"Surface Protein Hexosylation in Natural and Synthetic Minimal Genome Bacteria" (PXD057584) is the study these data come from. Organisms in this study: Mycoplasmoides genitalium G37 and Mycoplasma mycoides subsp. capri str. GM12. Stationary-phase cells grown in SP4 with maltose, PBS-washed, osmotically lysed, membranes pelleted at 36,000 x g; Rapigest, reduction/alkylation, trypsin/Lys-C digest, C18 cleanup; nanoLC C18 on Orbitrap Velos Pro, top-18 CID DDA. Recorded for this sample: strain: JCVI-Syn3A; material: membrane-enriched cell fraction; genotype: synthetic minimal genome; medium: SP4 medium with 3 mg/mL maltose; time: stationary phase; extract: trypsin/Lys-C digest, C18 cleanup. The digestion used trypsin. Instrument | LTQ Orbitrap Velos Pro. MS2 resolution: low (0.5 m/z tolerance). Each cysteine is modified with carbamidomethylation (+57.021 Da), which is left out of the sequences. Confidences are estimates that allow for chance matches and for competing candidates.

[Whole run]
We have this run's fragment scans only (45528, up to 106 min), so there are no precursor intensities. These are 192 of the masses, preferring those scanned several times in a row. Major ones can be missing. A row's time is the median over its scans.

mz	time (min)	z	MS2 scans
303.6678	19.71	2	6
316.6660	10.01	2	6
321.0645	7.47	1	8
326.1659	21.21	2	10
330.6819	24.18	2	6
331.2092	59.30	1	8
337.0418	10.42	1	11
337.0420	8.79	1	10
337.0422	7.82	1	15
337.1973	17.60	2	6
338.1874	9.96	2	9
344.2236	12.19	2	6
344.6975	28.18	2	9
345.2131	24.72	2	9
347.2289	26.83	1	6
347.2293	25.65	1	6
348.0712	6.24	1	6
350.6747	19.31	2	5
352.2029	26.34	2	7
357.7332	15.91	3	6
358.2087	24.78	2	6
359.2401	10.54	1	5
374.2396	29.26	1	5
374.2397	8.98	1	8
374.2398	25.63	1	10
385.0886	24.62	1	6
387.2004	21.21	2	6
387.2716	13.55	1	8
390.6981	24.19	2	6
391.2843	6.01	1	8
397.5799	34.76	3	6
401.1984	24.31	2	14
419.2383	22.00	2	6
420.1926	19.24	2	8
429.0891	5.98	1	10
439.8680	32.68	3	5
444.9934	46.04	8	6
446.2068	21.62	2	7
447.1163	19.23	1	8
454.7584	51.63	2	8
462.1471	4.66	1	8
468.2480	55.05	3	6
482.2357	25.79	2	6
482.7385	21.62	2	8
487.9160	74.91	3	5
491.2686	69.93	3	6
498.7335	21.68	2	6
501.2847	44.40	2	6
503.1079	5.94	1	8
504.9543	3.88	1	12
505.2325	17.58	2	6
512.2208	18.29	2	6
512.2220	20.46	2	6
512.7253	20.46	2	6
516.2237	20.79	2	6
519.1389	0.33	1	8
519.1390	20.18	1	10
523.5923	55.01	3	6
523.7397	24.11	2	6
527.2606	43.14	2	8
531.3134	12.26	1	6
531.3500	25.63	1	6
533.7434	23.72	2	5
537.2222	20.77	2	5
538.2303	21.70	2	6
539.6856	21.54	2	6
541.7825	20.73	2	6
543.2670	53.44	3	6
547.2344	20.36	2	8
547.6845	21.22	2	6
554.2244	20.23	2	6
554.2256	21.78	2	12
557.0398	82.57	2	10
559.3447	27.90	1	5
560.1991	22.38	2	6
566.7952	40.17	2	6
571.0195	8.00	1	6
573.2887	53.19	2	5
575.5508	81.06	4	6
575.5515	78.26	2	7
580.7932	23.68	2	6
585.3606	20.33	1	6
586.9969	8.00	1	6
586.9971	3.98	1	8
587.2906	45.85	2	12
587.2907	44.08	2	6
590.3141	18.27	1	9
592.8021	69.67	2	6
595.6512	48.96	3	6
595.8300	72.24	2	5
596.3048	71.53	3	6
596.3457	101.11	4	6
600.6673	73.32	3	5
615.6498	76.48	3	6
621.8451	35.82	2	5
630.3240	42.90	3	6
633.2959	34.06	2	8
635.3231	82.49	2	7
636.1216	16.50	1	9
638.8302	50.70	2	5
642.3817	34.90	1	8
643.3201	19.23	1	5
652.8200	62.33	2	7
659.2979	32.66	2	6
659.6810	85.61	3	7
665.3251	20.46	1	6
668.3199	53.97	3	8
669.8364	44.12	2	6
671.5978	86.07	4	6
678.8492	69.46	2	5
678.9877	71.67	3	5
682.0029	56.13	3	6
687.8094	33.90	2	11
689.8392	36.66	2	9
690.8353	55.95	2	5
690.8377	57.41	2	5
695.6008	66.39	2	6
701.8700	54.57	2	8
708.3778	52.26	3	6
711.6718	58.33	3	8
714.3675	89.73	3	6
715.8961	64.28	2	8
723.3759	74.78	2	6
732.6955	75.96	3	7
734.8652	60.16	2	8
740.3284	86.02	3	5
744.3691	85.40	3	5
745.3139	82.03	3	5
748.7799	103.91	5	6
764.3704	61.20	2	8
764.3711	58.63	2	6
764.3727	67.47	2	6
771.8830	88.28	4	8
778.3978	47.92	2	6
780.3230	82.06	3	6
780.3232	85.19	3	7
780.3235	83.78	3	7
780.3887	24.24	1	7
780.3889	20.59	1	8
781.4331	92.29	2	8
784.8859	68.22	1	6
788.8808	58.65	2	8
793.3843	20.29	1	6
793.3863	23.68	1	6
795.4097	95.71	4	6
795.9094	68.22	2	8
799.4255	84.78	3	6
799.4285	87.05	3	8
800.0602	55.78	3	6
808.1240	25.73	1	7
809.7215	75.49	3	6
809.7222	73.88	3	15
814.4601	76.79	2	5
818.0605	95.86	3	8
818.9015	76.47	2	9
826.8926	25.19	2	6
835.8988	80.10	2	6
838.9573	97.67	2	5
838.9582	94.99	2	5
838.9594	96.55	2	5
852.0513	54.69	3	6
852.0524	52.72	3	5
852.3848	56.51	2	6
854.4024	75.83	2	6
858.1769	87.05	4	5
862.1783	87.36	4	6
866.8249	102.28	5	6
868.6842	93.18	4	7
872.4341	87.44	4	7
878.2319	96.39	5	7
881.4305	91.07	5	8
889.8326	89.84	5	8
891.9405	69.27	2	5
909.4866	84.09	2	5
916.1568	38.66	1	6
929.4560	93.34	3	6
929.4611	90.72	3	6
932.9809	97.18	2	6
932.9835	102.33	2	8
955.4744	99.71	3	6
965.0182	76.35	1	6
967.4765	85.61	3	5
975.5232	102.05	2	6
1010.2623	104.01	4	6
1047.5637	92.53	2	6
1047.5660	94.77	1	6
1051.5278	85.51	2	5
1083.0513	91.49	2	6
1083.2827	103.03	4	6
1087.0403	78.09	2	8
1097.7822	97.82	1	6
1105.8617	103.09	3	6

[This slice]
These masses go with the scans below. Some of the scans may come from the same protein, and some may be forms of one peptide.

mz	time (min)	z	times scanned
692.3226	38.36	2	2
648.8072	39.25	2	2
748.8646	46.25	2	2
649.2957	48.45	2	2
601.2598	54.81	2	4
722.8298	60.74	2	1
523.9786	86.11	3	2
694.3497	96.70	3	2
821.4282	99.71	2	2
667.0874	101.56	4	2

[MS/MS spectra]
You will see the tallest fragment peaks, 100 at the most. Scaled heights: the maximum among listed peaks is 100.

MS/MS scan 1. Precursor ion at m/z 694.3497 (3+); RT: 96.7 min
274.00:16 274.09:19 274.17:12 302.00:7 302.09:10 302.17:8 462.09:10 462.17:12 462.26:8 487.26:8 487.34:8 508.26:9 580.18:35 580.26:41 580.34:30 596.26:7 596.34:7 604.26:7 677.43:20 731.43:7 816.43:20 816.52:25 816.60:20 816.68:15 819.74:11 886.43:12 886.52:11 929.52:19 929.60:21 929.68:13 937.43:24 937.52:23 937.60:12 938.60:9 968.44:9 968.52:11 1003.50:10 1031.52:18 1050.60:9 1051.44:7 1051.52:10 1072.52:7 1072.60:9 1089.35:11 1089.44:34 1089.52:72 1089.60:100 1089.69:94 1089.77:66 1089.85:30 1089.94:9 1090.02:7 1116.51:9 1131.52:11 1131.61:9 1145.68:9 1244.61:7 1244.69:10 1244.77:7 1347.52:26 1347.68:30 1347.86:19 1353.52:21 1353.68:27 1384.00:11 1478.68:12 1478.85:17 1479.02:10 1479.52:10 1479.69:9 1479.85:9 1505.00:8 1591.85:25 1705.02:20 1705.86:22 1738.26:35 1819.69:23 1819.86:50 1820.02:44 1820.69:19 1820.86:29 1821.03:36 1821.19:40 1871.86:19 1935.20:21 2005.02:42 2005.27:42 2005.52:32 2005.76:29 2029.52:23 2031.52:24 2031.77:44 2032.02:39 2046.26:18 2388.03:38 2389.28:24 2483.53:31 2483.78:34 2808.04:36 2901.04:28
Fragment annotation:
| m/z | ion |
|---|---|
| 302.17 | b5++ or y5-H2O++ |
| 462.17 | a4 |
| 508.26 | y4 |
| 604.26 | y5-NH3 |
| 937.43 | y8 |
| 968.44 | b17++ |
| 1031.52 | b9 |
| 1050.60 | y9 |
| 1051.44 | y9 13C |
| 1478.85 | y13 |
| 1591.85 | y14 |
| 1705.02 | y15 |
| 1705.86 | y15 13C |
| 1819.69 | b16 or y16 |
| 1935.20 | b17 |
Candidate: FNDLLGHAYIDSNLFVDK
ID confidence: 30%
Competing matches: none close

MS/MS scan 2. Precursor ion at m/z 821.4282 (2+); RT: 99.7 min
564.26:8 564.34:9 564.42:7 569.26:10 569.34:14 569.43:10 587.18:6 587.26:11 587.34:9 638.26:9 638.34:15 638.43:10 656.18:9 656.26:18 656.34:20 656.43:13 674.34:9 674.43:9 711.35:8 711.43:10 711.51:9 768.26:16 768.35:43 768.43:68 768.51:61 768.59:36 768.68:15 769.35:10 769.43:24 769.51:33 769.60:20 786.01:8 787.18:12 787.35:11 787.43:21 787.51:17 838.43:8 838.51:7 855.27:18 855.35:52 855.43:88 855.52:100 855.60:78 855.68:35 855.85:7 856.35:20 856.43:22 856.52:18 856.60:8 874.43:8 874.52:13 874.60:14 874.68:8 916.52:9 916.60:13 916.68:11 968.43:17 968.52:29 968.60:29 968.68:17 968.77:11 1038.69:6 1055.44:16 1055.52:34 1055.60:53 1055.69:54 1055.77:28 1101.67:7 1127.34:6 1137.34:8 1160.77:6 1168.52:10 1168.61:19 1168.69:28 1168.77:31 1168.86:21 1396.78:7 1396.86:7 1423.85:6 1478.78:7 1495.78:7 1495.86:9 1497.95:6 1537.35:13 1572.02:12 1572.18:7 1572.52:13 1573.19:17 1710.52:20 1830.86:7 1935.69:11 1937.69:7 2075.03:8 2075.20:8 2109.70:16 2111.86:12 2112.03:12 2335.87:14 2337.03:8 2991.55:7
Fragment annotation:
| m/z | ion |
|---|---|
| 564.34 | y5 |
| 569.34 | b6-H2O |
| 587.26 | b6 |
| 656.34 | b7-H2O |
| 674.34 | b7 |
| 711.43 | y6 |
| 768.43 | y7 |
| 769.60 | b8-H2O |
| 787.43 | b8 |
| 838.43 | y8-NH3 |
| 855.52 | y8 |
| 856.60 | b9-H2O |
| 874.60 | b9 |
| 968.52 | y9 |
| 1038.69 | y10-NH3 |
| 1055.69 | y10 |
| 1168.77 | y11 |
| 1396.78 | b14 |
| 1478.78 | b15-NH3 |
| 1495.86 | b15 |
Candidate: GTDSLLSISGFNGFVK
ID confidence: 99%
Competing matches: none close

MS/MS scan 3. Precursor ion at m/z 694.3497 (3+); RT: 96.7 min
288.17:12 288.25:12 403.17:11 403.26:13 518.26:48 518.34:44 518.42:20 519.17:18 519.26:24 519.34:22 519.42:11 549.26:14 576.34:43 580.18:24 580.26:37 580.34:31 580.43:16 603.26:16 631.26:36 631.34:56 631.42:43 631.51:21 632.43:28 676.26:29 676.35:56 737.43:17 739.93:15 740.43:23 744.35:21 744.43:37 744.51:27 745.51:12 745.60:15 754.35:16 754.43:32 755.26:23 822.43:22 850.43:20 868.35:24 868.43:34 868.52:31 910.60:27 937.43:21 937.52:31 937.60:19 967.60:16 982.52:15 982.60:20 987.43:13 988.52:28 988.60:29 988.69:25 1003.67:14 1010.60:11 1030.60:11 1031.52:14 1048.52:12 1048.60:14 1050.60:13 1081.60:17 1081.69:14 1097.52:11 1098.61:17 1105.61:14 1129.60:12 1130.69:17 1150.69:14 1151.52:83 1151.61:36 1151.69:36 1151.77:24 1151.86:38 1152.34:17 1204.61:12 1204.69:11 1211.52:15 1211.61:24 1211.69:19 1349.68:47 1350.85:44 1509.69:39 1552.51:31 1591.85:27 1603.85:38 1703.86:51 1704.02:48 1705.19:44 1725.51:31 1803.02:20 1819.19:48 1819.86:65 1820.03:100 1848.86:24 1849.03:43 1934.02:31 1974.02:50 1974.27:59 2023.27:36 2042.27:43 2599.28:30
Fragment annotation:
| m/z | ion |
|---|---|
| 603.26 | b5 |
| 739.93 | y13++ |
| 822.43 | y7 |
| 850.43 | b8-H2O |
| 868.43 | b8 |
| 910.60 | y16++ or b16++ |
| 937.52 | y8 |
| 967.60 | y17++ |
| 1031.52 | b9 |
| 1050.60 | y9 |
| 1591.85 | y14 |
| 1803.02 | y16-NH3 or b16-NH3 |
| 1819.86 | b16 or y16 |
| 1934.02 | y17 |
Candidate: FNDLLGHAYIDSNLFVDK
ID confidence: 75%
Competing matches: none close

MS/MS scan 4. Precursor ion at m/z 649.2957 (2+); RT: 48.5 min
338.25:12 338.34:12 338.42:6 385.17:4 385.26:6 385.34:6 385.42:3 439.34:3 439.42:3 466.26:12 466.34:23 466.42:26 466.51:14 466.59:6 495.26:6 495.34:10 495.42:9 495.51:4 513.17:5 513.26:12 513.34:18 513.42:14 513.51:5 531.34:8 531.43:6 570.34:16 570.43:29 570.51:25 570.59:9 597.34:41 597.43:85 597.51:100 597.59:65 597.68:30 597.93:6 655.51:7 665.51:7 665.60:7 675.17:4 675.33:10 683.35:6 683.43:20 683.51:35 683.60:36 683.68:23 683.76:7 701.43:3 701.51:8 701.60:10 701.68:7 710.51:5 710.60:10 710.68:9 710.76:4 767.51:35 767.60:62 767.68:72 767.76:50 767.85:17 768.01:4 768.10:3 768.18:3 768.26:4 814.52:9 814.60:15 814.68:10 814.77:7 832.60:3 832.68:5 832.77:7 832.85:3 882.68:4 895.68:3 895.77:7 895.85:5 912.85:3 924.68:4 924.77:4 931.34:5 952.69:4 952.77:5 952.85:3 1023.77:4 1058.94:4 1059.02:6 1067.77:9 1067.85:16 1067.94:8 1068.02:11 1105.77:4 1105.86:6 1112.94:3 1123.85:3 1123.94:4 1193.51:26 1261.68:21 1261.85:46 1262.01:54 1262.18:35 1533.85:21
Fragment annotation:
| m/z | ion |
|---|---|
| 338.25 | y2 |
| 385.26 | b4-H2O |
| 466.42 | y3 |
| 513.34 | b5-H2O |
| 531.34 | b5 |
| 570.43 | b6-H2O |
| 597.51 | y4 |
| 683.60 | b7-H2O |
| 701.60 | b7 |
| 710.60 | y5 |
| 767.68 | y6 |
| 814.60 | b8-H2O |
| 832.68 | b8 |
| 895.77 | y7 |
| 952.77 | y8 |
| 1067.85 | y9 |
| 1105.77 | b10-H2O |
| 1123.85 | b10 |
Candidate: ETDGQGIMQYR
ID confidence: 90%
Competing matches: none close

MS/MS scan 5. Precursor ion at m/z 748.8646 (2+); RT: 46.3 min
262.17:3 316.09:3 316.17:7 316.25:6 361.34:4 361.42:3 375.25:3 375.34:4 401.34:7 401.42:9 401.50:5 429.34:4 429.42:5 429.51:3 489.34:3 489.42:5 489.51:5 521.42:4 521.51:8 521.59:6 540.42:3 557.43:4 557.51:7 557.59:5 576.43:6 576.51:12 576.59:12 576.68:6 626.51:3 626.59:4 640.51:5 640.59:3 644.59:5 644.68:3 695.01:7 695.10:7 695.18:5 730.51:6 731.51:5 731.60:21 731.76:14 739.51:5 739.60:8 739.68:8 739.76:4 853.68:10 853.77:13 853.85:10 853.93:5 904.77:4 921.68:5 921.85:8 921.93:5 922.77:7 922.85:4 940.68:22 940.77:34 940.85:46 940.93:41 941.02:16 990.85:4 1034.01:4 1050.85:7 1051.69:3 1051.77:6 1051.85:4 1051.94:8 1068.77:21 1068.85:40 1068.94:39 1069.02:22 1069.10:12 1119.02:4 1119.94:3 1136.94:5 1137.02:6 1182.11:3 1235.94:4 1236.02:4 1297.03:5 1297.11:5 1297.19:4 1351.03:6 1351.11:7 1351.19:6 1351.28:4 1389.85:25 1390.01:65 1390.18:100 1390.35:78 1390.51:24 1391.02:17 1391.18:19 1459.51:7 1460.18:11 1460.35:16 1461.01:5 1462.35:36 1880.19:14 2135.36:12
Fragment annotation:
| m/z | ion |
|---|---|
| 401.42 | a4 |
| 429.42 | b4 |
| 489.51 | y4 |
| 557.51 | b5 |
| 576.51 | y5 |
| 626.59 | b6-H2O |
| 644.59 | b6 |
| 739.60 | y6 |
| 853.77 | y7 |
| 904.77 | b8-NH3 |
| 921.85 | b8 |
| 940.85 | y8 |
| 990.85 | b9-H2O |
| 1050.85 | y9-H2O |
| 1051.69 | y9-H2O 13C |
| 1051.94 | y9-NH3 |
| 1068.85 | y9 |
| 1136.94 | b10 |
| 1236.02 | b11 |
| 1297.03 | y11 |
| 1351.11 | b12 |
Candidate: ISDIQSNYSQVDK
ID confidence: 90%
Competing matches: none close

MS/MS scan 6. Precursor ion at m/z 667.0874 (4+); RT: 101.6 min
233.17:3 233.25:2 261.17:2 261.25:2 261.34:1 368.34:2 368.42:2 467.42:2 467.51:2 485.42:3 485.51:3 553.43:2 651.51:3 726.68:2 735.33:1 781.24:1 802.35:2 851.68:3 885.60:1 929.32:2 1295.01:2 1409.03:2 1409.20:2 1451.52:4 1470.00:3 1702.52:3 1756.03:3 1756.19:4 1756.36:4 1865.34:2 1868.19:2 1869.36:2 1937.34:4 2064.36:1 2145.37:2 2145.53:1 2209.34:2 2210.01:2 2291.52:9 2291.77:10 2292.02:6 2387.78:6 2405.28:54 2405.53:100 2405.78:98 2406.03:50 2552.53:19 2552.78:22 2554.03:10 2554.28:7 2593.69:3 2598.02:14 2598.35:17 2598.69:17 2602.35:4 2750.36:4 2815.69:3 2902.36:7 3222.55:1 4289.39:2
Fragment annotation:
| m/z | ion |
|---|---|
| 851.68 | y22+++ |
| 1409.03 | y12 |
| 1756.19 | y15 |
| 2291.52 | y20 |
| 2405.28 | y21 or b21 |
| 2552.53 | y22 |
Candidate: LFNDLLGHAYIDSNLFVDKNDNK
ID confidence: 85%
Competing matches: none close

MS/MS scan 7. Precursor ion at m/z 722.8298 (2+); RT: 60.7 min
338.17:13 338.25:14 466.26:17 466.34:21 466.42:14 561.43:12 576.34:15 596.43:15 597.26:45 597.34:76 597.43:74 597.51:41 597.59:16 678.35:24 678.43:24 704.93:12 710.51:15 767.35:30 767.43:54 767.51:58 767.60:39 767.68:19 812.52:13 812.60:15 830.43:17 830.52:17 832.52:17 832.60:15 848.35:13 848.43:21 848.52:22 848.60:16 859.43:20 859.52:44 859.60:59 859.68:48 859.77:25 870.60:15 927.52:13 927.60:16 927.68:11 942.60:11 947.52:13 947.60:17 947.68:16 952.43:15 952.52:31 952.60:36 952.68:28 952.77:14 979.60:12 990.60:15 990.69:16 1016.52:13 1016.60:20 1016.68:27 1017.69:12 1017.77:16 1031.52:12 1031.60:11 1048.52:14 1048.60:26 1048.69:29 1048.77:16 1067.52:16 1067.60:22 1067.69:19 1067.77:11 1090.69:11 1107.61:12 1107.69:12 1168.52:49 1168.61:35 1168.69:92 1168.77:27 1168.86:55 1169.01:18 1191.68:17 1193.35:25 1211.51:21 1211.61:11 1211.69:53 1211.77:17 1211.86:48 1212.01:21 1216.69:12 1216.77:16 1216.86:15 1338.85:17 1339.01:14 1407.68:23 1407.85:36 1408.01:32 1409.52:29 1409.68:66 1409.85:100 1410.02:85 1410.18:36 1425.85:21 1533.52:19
Against scan 4, the neutral mass is about 147.07 Da heavier. Shared peaks include that scan's y2, y3, y4, y5, y6, y8 and y9. Moved by the same mass: that scan's b5 to 678.43 (b6 here), b7 to 848.52 (b8 here), b8 to 979.60 (b9 here).
Fragment annotation:
| m/z | ion |
|---|---|
| 338.25 | y2 |
| 466.34 | y3 |
| 597.34 | y4 |
| 678.43 | b6 |
| 710.51 | y5 |
| 767.51 | y6 |
| 830.52 | b8-H2O |
| 848.52 | b8 |
| 952.60 | y8 |
| 979.60 | b9 |
| 1067.60 | y9 |
| 1107.69 | b10 |
| 1168.69 | y10 |
Candidate: FETDGQGIMQYR
ID confidence: 90%
Competing matches: none close

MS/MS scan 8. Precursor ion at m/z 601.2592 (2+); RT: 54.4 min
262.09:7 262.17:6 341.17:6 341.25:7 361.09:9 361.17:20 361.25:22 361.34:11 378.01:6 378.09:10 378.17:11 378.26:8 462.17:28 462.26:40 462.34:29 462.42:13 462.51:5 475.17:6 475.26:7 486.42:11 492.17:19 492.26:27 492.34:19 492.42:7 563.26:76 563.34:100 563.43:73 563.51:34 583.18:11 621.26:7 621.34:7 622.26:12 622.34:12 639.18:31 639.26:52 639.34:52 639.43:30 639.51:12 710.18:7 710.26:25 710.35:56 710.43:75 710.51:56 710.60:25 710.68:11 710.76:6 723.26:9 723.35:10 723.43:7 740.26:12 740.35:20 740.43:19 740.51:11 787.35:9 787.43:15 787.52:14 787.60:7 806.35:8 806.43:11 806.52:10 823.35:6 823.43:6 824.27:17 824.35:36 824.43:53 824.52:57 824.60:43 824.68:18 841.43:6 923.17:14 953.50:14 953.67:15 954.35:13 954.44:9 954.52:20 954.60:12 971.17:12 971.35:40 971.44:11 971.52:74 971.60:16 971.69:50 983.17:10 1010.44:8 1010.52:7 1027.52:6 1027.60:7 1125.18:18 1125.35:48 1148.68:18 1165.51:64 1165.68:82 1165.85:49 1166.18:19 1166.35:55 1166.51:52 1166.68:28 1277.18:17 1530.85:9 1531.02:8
Fragment annotation:
| m/z | ion |
|---|---|
| 361.25 | y3 |
| 378.17 | b3 |
| 462.26 | y4 |
| 475.26 | b4-NH3 |
| 486.42 | y8++ |
| 492.26 | b4 |
| 563.34 | y5 |
| 621.26 | b5-H2O |
| 622.26 | b5-NH3 |
| 639.26 | b5 |
| 710.43 | y6 |
| 723.35 | b6-NH3 |
| 740.35 | b6 |
| 806.43 | y7-H2O |
| 823.43 | b7-H2O |
| 824.52 | y7 |
| 841.43 | b7 |
| 953.50 | y8-H2O |
| 954.52 | y8-NH3 |
| 971.52 | y8 |
| 1010.44 | b9-NH3 |
| 1027.60 | b9 |
Candidate: DDFNFTTGER
ID confidence: 90%
Competing matches: none close

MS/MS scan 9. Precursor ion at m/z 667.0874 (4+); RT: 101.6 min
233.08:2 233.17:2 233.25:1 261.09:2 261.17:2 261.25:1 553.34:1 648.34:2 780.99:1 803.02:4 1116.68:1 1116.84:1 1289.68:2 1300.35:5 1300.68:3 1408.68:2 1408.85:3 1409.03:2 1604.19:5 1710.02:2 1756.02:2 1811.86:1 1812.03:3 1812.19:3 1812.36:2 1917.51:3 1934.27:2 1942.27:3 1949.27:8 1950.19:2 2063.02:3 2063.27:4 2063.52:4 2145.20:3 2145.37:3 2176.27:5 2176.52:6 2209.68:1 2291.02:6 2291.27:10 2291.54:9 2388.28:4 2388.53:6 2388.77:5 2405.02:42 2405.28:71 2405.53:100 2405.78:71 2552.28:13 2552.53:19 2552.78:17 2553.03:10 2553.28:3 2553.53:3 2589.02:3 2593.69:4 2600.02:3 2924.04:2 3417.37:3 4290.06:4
Same precursor as scan 6 and at about the same time. Recurring here: that scan's y12, y15, y20 and y22.
Fragment annotation:
| m/z | ion |
|---|---|
| 233.25 | a2 |
| 1408.85 | y12 |
| 1756.02 | y15 |
| 2063.27 | y18 |
| 2291.27 | y20 |
| 2405.02 | y21 or b21 |
| 2552.53 | y22 |
Candidate: LFNDLLGHAYIDSNLFVDKNDNK
ID confidence: 90%
Competing matches: none close

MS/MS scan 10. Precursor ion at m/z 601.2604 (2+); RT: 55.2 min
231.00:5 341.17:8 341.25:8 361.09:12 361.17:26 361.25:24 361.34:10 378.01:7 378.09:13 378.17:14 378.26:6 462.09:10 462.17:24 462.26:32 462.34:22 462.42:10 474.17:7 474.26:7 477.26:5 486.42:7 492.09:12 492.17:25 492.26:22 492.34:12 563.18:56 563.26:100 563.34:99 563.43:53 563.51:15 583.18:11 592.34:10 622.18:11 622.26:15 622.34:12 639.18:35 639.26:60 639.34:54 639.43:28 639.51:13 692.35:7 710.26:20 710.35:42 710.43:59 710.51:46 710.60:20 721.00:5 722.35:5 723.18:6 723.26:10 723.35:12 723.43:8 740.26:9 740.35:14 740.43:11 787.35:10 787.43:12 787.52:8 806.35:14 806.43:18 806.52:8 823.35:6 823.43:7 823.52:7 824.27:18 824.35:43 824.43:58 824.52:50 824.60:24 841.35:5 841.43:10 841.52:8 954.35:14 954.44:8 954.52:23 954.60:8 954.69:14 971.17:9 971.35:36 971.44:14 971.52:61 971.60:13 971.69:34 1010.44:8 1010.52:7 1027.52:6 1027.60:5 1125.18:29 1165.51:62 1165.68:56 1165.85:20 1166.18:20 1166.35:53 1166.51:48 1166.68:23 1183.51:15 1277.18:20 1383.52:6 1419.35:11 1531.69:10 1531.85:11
Same precursor as scan 8. The peaks in common include that scan's b9, y3, y4, y5, y6, y7, y8 and y8++.
Fragment annotation:
| m/z | ion |
|---|---|
| 231.00 | b2 |
| 361.17 | y3 |
| 378.17 | b3 |
| 462.26 | y4 |
| 474.26 | b4-H2O |
| 477.26 | y8-H2O++ |
| 486.42 | y8++ |
| 492.17 | b4 |
| 563.26 | y5 |
| 592.34 | precursor-H2O++ |
| 622.26 | b5-NH3 |
| 639.26 | b5 |
| 692.35 | y6-H2O |
| 710.43 | y6 |
| 722.35 | b6-H2O |
| 723.35 | b6-NH3 |
| 740.35 | b6 |
| 806.43 | y7-H2O |
| 823.43 | b7-H2O |
| 824.43 | y7 |
| 841.43 | b7 |
| 954.52 | y8-NH3 |
| 971.52 | y8 |
| 1010.44 | b9-NH3 |
| 1027.52 | b9 |
Candidate: DDFNFTTGER
ID confidence: 99%
Competing matches: none close

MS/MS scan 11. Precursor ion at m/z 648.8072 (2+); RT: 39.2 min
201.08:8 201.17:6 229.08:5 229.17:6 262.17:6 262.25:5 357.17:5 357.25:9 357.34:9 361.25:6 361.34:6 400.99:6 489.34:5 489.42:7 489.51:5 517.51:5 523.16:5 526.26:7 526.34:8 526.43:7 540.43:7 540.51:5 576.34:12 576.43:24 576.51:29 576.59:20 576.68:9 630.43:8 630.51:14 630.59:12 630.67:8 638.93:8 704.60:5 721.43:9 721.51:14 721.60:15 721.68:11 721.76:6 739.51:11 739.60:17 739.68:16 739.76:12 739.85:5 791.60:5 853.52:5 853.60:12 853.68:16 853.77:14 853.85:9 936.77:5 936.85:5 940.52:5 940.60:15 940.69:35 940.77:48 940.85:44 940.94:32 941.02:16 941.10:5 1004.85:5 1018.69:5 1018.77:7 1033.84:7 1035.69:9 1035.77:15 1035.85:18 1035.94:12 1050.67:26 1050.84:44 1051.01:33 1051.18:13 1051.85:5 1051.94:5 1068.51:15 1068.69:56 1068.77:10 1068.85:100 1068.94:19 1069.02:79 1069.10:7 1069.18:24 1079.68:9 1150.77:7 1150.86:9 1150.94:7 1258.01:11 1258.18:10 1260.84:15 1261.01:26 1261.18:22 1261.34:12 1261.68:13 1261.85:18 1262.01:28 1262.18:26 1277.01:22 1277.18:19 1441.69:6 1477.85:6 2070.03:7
Relative to scan 5, the neutral mass is about 200.11 Da lighter. Shared peaks include scan 5's y4, y5, y6, y7, y8 and y9. Moved by the same mass: that scan's b5 to 357.34 (b3 here), b8 to 721.60 (b6 here), b10 to 936.85 (b8 here), b11 to 1035.85 (b9 here), b12 to 1150.86 (b10 here).
Fragment annotation:
| m/z | ion |
|---|---|
| 262.25 | y2 |
| 357.34 | b3 |
| 489.42 | y4 |
| 540.43 | b5-H2O |
| 576.51 | y5 |
| 704.60 | b6-NH3 |
| 721.60 | b6 |
| 739.60 | y6 |
| 791.60 | b7-NH3 |
| 853.68 | y7 |
| 936.85 | b8 |
| 940.77 | y8 |
| 1018.77 | b9-NH3 |
| 1035.85 | b9 |
| 1068.85 | y9 |
| 1150.86 | b10 |
Candidate: DIQSNYSQVDK
ID confidence: 90%
Competing matches: none close

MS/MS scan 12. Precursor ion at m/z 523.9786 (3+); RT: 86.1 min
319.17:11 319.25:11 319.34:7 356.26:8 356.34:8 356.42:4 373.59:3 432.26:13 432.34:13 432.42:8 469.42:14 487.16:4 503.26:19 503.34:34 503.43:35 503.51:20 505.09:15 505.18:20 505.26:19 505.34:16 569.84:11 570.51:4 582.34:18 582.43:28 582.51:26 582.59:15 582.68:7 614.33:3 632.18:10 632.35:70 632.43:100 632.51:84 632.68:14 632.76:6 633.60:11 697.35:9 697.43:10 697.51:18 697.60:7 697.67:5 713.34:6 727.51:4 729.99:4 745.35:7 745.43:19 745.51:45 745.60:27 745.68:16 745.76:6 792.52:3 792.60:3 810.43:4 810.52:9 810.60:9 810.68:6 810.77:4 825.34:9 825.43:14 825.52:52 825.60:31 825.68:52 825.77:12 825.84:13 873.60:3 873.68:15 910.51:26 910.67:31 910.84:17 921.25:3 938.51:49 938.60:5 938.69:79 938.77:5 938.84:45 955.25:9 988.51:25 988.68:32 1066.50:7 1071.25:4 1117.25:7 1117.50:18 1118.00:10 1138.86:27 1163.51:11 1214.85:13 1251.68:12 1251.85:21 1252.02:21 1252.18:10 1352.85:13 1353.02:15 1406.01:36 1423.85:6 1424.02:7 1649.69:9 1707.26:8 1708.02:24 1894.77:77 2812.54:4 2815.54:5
Fragment annotation:
| m/z | ion |
|---|---|
| 319.25 | y3 |
| 356.26 | b3 |
| 373.59 | y7++ |
| 432.34 | y4 |
| 469.42 | b4 |
| 503.43 | y5 |
| 569.84 | b10++ |
| 582.43 | b5 |
| 614.33 | y6-H2O |
| 632.43 | y6 |
| 697.51 | b6 |
| 727.51 | y7-H2O |
| 745.51 | y7 |
| 825.68 | b7 |
| 873.68 | y8 |
| 938.69 | b8 |
| 988.68 | y9 |
| 1138.86 | b10 |
| 1214.85 | y11 |
| 1251.85 | b11 |
| 1353.02 | b12 |
| 1406.01 | b13-H2O |
| 1424.02 | b13 |
Candidate: KQVLLDQLEAITAK
ID confidence: 99%
Competing matches: none close

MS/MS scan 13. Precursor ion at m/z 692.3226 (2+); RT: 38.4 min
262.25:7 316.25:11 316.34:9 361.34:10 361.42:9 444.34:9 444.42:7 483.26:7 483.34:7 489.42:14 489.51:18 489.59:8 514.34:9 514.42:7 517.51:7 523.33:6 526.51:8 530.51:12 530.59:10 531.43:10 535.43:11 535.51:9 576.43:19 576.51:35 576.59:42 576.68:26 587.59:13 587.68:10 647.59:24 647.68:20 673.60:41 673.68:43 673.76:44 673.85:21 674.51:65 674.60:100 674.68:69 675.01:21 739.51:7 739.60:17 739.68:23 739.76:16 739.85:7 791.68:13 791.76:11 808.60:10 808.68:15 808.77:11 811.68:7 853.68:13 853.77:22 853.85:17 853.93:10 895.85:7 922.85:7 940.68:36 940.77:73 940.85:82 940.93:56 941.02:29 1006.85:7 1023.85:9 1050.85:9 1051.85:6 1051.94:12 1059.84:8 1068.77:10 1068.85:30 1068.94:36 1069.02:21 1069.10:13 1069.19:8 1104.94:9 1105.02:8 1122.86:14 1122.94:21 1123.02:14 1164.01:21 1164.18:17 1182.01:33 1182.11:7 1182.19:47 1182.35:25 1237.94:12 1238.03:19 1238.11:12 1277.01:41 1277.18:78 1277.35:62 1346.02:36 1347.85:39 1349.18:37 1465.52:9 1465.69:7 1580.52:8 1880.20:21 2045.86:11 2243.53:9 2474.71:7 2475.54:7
Relative to scan 11, the neutral mass is about 87.03 Da heavier. Recurring here: that scan's y2, y4, y5, y6, y7, y8 and y9. Moved by the same mass: scan 11's b3 to 444.34 (b4 here), b6 to 808.68 (b7 here), b8 to 1023.85 (b9 here), b9 to 1122.94 (b10 here), b10 to 1238.03 (b11 here).
Fragment annotation:
| m/z | ion |
|---|---|
| 262.25 | y2 |
| 316.25 | b3 |
| 361.42 | y3 |
| 444.34 | b4 |
| 489.51 | y4 |
| 514.42 | b5-NH3 |
| 576.59 | y5 |
| 739.68 | y6 |
| 791.68 | b7-NH3 |
| 808.68 | b7 |
| 853.77 | y7 |
| 895.85 | b8 |
| 922.85 | y8-H2O |
| 940.85 | y8 |
| 1006.85 | b9-NH3 |
| 1023.85 | b9 |
| 1050.85 | y9-H2O |
| 1068.94 | y9 |
| 1104.94 | b10-H2O |
| 1122.94 | b10 |
| 1182.01 | y10 |
| 1238.03 | b11 |
Candidate: SDIQSNYSQVDK
ID confidence: 90%
Competing matches: none close

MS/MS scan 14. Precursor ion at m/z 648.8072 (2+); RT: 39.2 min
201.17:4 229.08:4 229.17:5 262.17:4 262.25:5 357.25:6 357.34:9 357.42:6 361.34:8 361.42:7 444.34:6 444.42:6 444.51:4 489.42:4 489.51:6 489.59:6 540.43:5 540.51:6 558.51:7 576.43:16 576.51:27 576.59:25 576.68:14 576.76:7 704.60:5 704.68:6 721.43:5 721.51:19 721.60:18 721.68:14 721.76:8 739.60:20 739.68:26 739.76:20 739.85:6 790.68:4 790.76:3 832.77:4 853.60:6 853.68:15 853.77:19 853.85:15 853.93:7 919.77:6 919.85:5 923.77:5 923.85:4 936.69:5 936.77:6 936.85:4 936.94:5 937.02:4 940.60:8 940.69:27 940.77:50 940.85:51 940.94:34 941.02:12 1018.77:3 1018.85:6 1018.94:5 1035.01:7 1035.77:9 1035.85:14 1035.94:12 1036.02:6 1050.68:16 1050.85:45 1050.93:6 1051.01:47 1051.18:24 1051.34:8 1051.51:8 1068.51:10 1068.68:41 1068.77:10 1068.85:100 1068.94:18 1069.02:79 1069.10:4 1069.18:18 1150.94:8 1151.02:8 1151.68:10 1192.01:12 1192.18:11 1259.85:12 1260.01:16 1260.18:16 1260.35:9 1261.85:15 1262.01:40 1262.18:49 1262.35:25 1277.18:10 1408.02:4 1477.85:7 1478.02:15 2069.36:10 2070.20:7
Same precursor as scan 11 and at about the same time. The peaks in common include that scan's b10, y2, y4, y5, y6, y7, y8 and y9.
Fragment annotation:
| m/z | ion |
|---|---|
| 262.25 | y2 |
| 357.34 | b3 |
| 361.42 | y3 |
| 444.42 | b4 |
| 489.51 | y4 |
| 540.51 | b5-H2O |
| 576.51 | y5 |
| 704.68 | b6-NH3 |
| 721.51 | b6 |
| 739.68 | y6 |
| 790.68 | b7-H2O |
| 853.77 | y7 |
| 919.77 | b8-NH3 |
| 923.77 | y8-NH3 |
| 936.77 | b8 |
| 940.85 | y8 |
| 1018.85 | b9-NH3 |
| 1035.85 | b9 |
| 1050.68 | y9-H2O |
| 1068.85 | y9 |
| 1150.94 | b10 |
Candidate: DIQSNYSQVDK
ID confidence: 90%
Competing matches: none close

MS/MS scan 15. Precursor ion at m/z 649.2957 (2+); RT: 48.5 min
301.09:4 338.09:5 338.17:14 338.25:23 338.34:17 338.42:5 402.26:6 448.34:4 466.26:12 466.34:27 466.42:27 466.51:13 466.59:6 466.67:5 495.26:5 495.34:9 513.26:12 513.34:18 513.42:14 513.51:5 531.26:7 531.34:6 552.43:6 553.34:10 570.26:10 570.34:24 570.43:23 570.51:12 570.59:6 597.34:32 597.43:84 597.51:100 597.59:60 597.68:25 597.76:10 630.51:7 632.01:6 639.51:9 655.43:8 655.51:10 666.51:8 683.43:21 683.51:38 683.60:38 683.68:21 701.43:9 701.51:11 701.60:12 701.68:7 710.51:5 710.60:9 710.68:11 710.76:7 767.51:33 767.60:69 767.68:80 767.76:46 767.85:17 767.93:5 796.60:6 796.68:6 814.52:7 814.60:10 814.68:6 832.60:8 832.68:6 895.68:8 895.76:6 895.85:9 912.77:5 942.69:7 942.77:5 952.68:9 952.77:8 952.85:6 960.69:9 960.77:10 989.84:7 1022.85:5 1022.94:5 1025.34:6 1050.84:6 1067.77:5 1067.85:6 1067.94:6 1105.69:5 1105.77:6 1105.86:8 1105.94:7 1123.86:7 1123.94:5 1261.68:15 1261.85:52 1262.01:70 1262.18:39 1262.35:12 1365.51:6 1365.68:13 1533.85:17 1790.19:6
Same precursor as scan 4 and at about the same time. Shared peaks include that scan's y2, y3, y4, y5, y6, y7, y8 and y9.
Fragment annotation:
| m/z | ion |
|---|---|
| 338.25 | y2 |
| 466.42 | y3 |
| 513.34 | b5-H2O |
| 531.26 | b5 |
| 570.34 | b6-H2O |
| 597.51 | y4 |
| 683.60 | b7-H2O |
| 701.60 | b7 |
| 710.68 | y5 |
| 767.68 | y6 |
| 814.60 | b8-H2O |
| 832.60 | b8 |
| 895.85 | y7 |
| 942.69 | b9-H2O |
| 952.68 | y8 |
| 960.77 | b9 |
| 1067.85 | y9 |
| 1105.77 | b10-H2O |
| 1123.86 | b10 |
Candidate: ETDGQGIMQYR
ID confidence: 90%
Competing matches: none close

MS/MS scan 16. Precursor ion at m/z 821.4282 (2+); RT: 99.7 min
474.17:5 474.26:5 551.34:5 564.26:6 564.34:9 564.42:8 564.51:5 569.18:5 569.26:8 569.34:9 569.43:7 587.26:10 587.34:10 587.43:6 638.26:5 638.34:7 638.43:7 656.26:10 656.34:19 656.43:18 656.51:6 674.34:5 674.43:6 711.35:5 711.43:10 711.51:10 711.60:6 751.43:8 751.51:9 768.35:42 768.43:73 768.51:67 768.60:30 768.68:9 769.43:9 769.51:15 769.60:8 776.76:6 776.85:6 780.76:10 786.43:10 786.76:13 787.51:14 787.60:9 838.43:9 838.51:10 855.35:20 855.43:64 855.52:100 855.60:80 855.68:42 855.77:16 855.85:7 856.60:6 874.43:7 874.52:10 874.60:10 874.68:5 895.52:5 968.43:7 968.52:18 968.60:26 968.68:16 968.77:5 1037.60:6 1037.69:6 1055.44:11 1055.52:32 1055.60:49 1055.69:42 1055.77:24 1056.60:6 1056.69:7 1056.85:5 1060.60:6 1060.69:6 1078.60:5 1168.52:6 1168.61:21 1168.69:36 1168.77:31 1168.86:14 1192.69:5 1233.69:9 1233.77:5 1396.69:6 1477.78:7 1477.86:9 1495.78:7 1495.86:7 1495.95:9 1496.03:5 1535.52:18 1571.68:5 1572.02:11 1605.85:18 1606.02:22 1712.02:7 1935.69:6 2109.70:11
Same precursor as scan 2 and at about the same time. Recurring here: that scan's b15, y5, y6, y7, y8, y9, y10 and y11.
Fragment annotation:
| m/z | ion |
|---|---|
| 474.17 | b5 |
| 564.34 | y5 |
| 569.34 | b6-H2O |
| 587.34 | b6 |
| 656.34 | b7-H2O |
| 674.43 | b7 |
| 711.43 | y6 |
| 751.51 | y7-NH3 |
| 768.43 | y7 |
| 787.51 | b8 |
| 838.51 | y8-NH3 |
| 855.52 | y8 |
| 874.60 | b9 |
| 968.60 | y9 |
| 1037.60 | y10-H2O |
| 1055.60 | y10 |
| 1060.60 | b11-H2O |
| 1078.60 | b11 |
| 1168.69 | y11 |
| 1192.69 | b12 |
| 1396.69 | b14 |
| 1477.86 | b15-H2O |
| 1495.95 | b15 |
Candidate: GTDSLLSISGFNGFVK
ID confidence: 99%
Competing matches: none close

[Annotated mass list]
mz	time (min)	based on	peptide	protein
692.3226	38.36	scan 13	SDIQSNYSQVDK	Prolipoprotein (A0AAE2JTH7)
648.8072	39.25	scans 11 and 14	DIQSNYSQVDK	Prolipoprotein (A0AAE2JTH7)
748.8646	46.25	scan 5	ISDIQSNYSQVDK	Prolipoprotein (A0AAE2JTH7)
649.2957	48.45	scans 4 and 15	ETDGQGIMQYR	Prolipoprotein (A0AAE2JTH7)
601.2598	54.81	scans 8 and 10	DDFNFTTGER	Prolipoprotein (A0AAE2JTH7)
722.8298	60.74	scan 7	FETDGQGIMQYR	Prolipoprotein (A0AAE2JTH7)
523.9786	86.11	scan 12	KQVLLDQLEAITAK	Prolipoprotein (A0AAE2JTH7)
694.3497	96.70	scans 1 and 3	FNDLLGHAYIDSNLFVDK (uncertain)	Prolipoprotein (A0AAE2JTH7), if the peptide is right
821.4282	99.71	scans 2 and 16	GTDSLLSISGFNGFVK	Prolipoprotein (A0AAE2JTH7)
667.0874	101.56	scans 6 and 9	LFNDLLGHAYIDSNLFVDKNDNK	Prolipoprotein (A0AAE2JTH7)

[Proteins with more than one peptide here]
- Scans 2, 4, 5, 6, 7, 8, 9, 10, 11, 12, 13, 14, 15 and 16: 9 peptides of Prolipoprotein (TS59_0547, A0AAE2JTH7, Mycoplasma mycoides). These scans cover residues 52-61, 275-286, 299-321, 337-349, 411-426 and 661-674 of its 717 residues. Scans 1 and 3 may belong here too.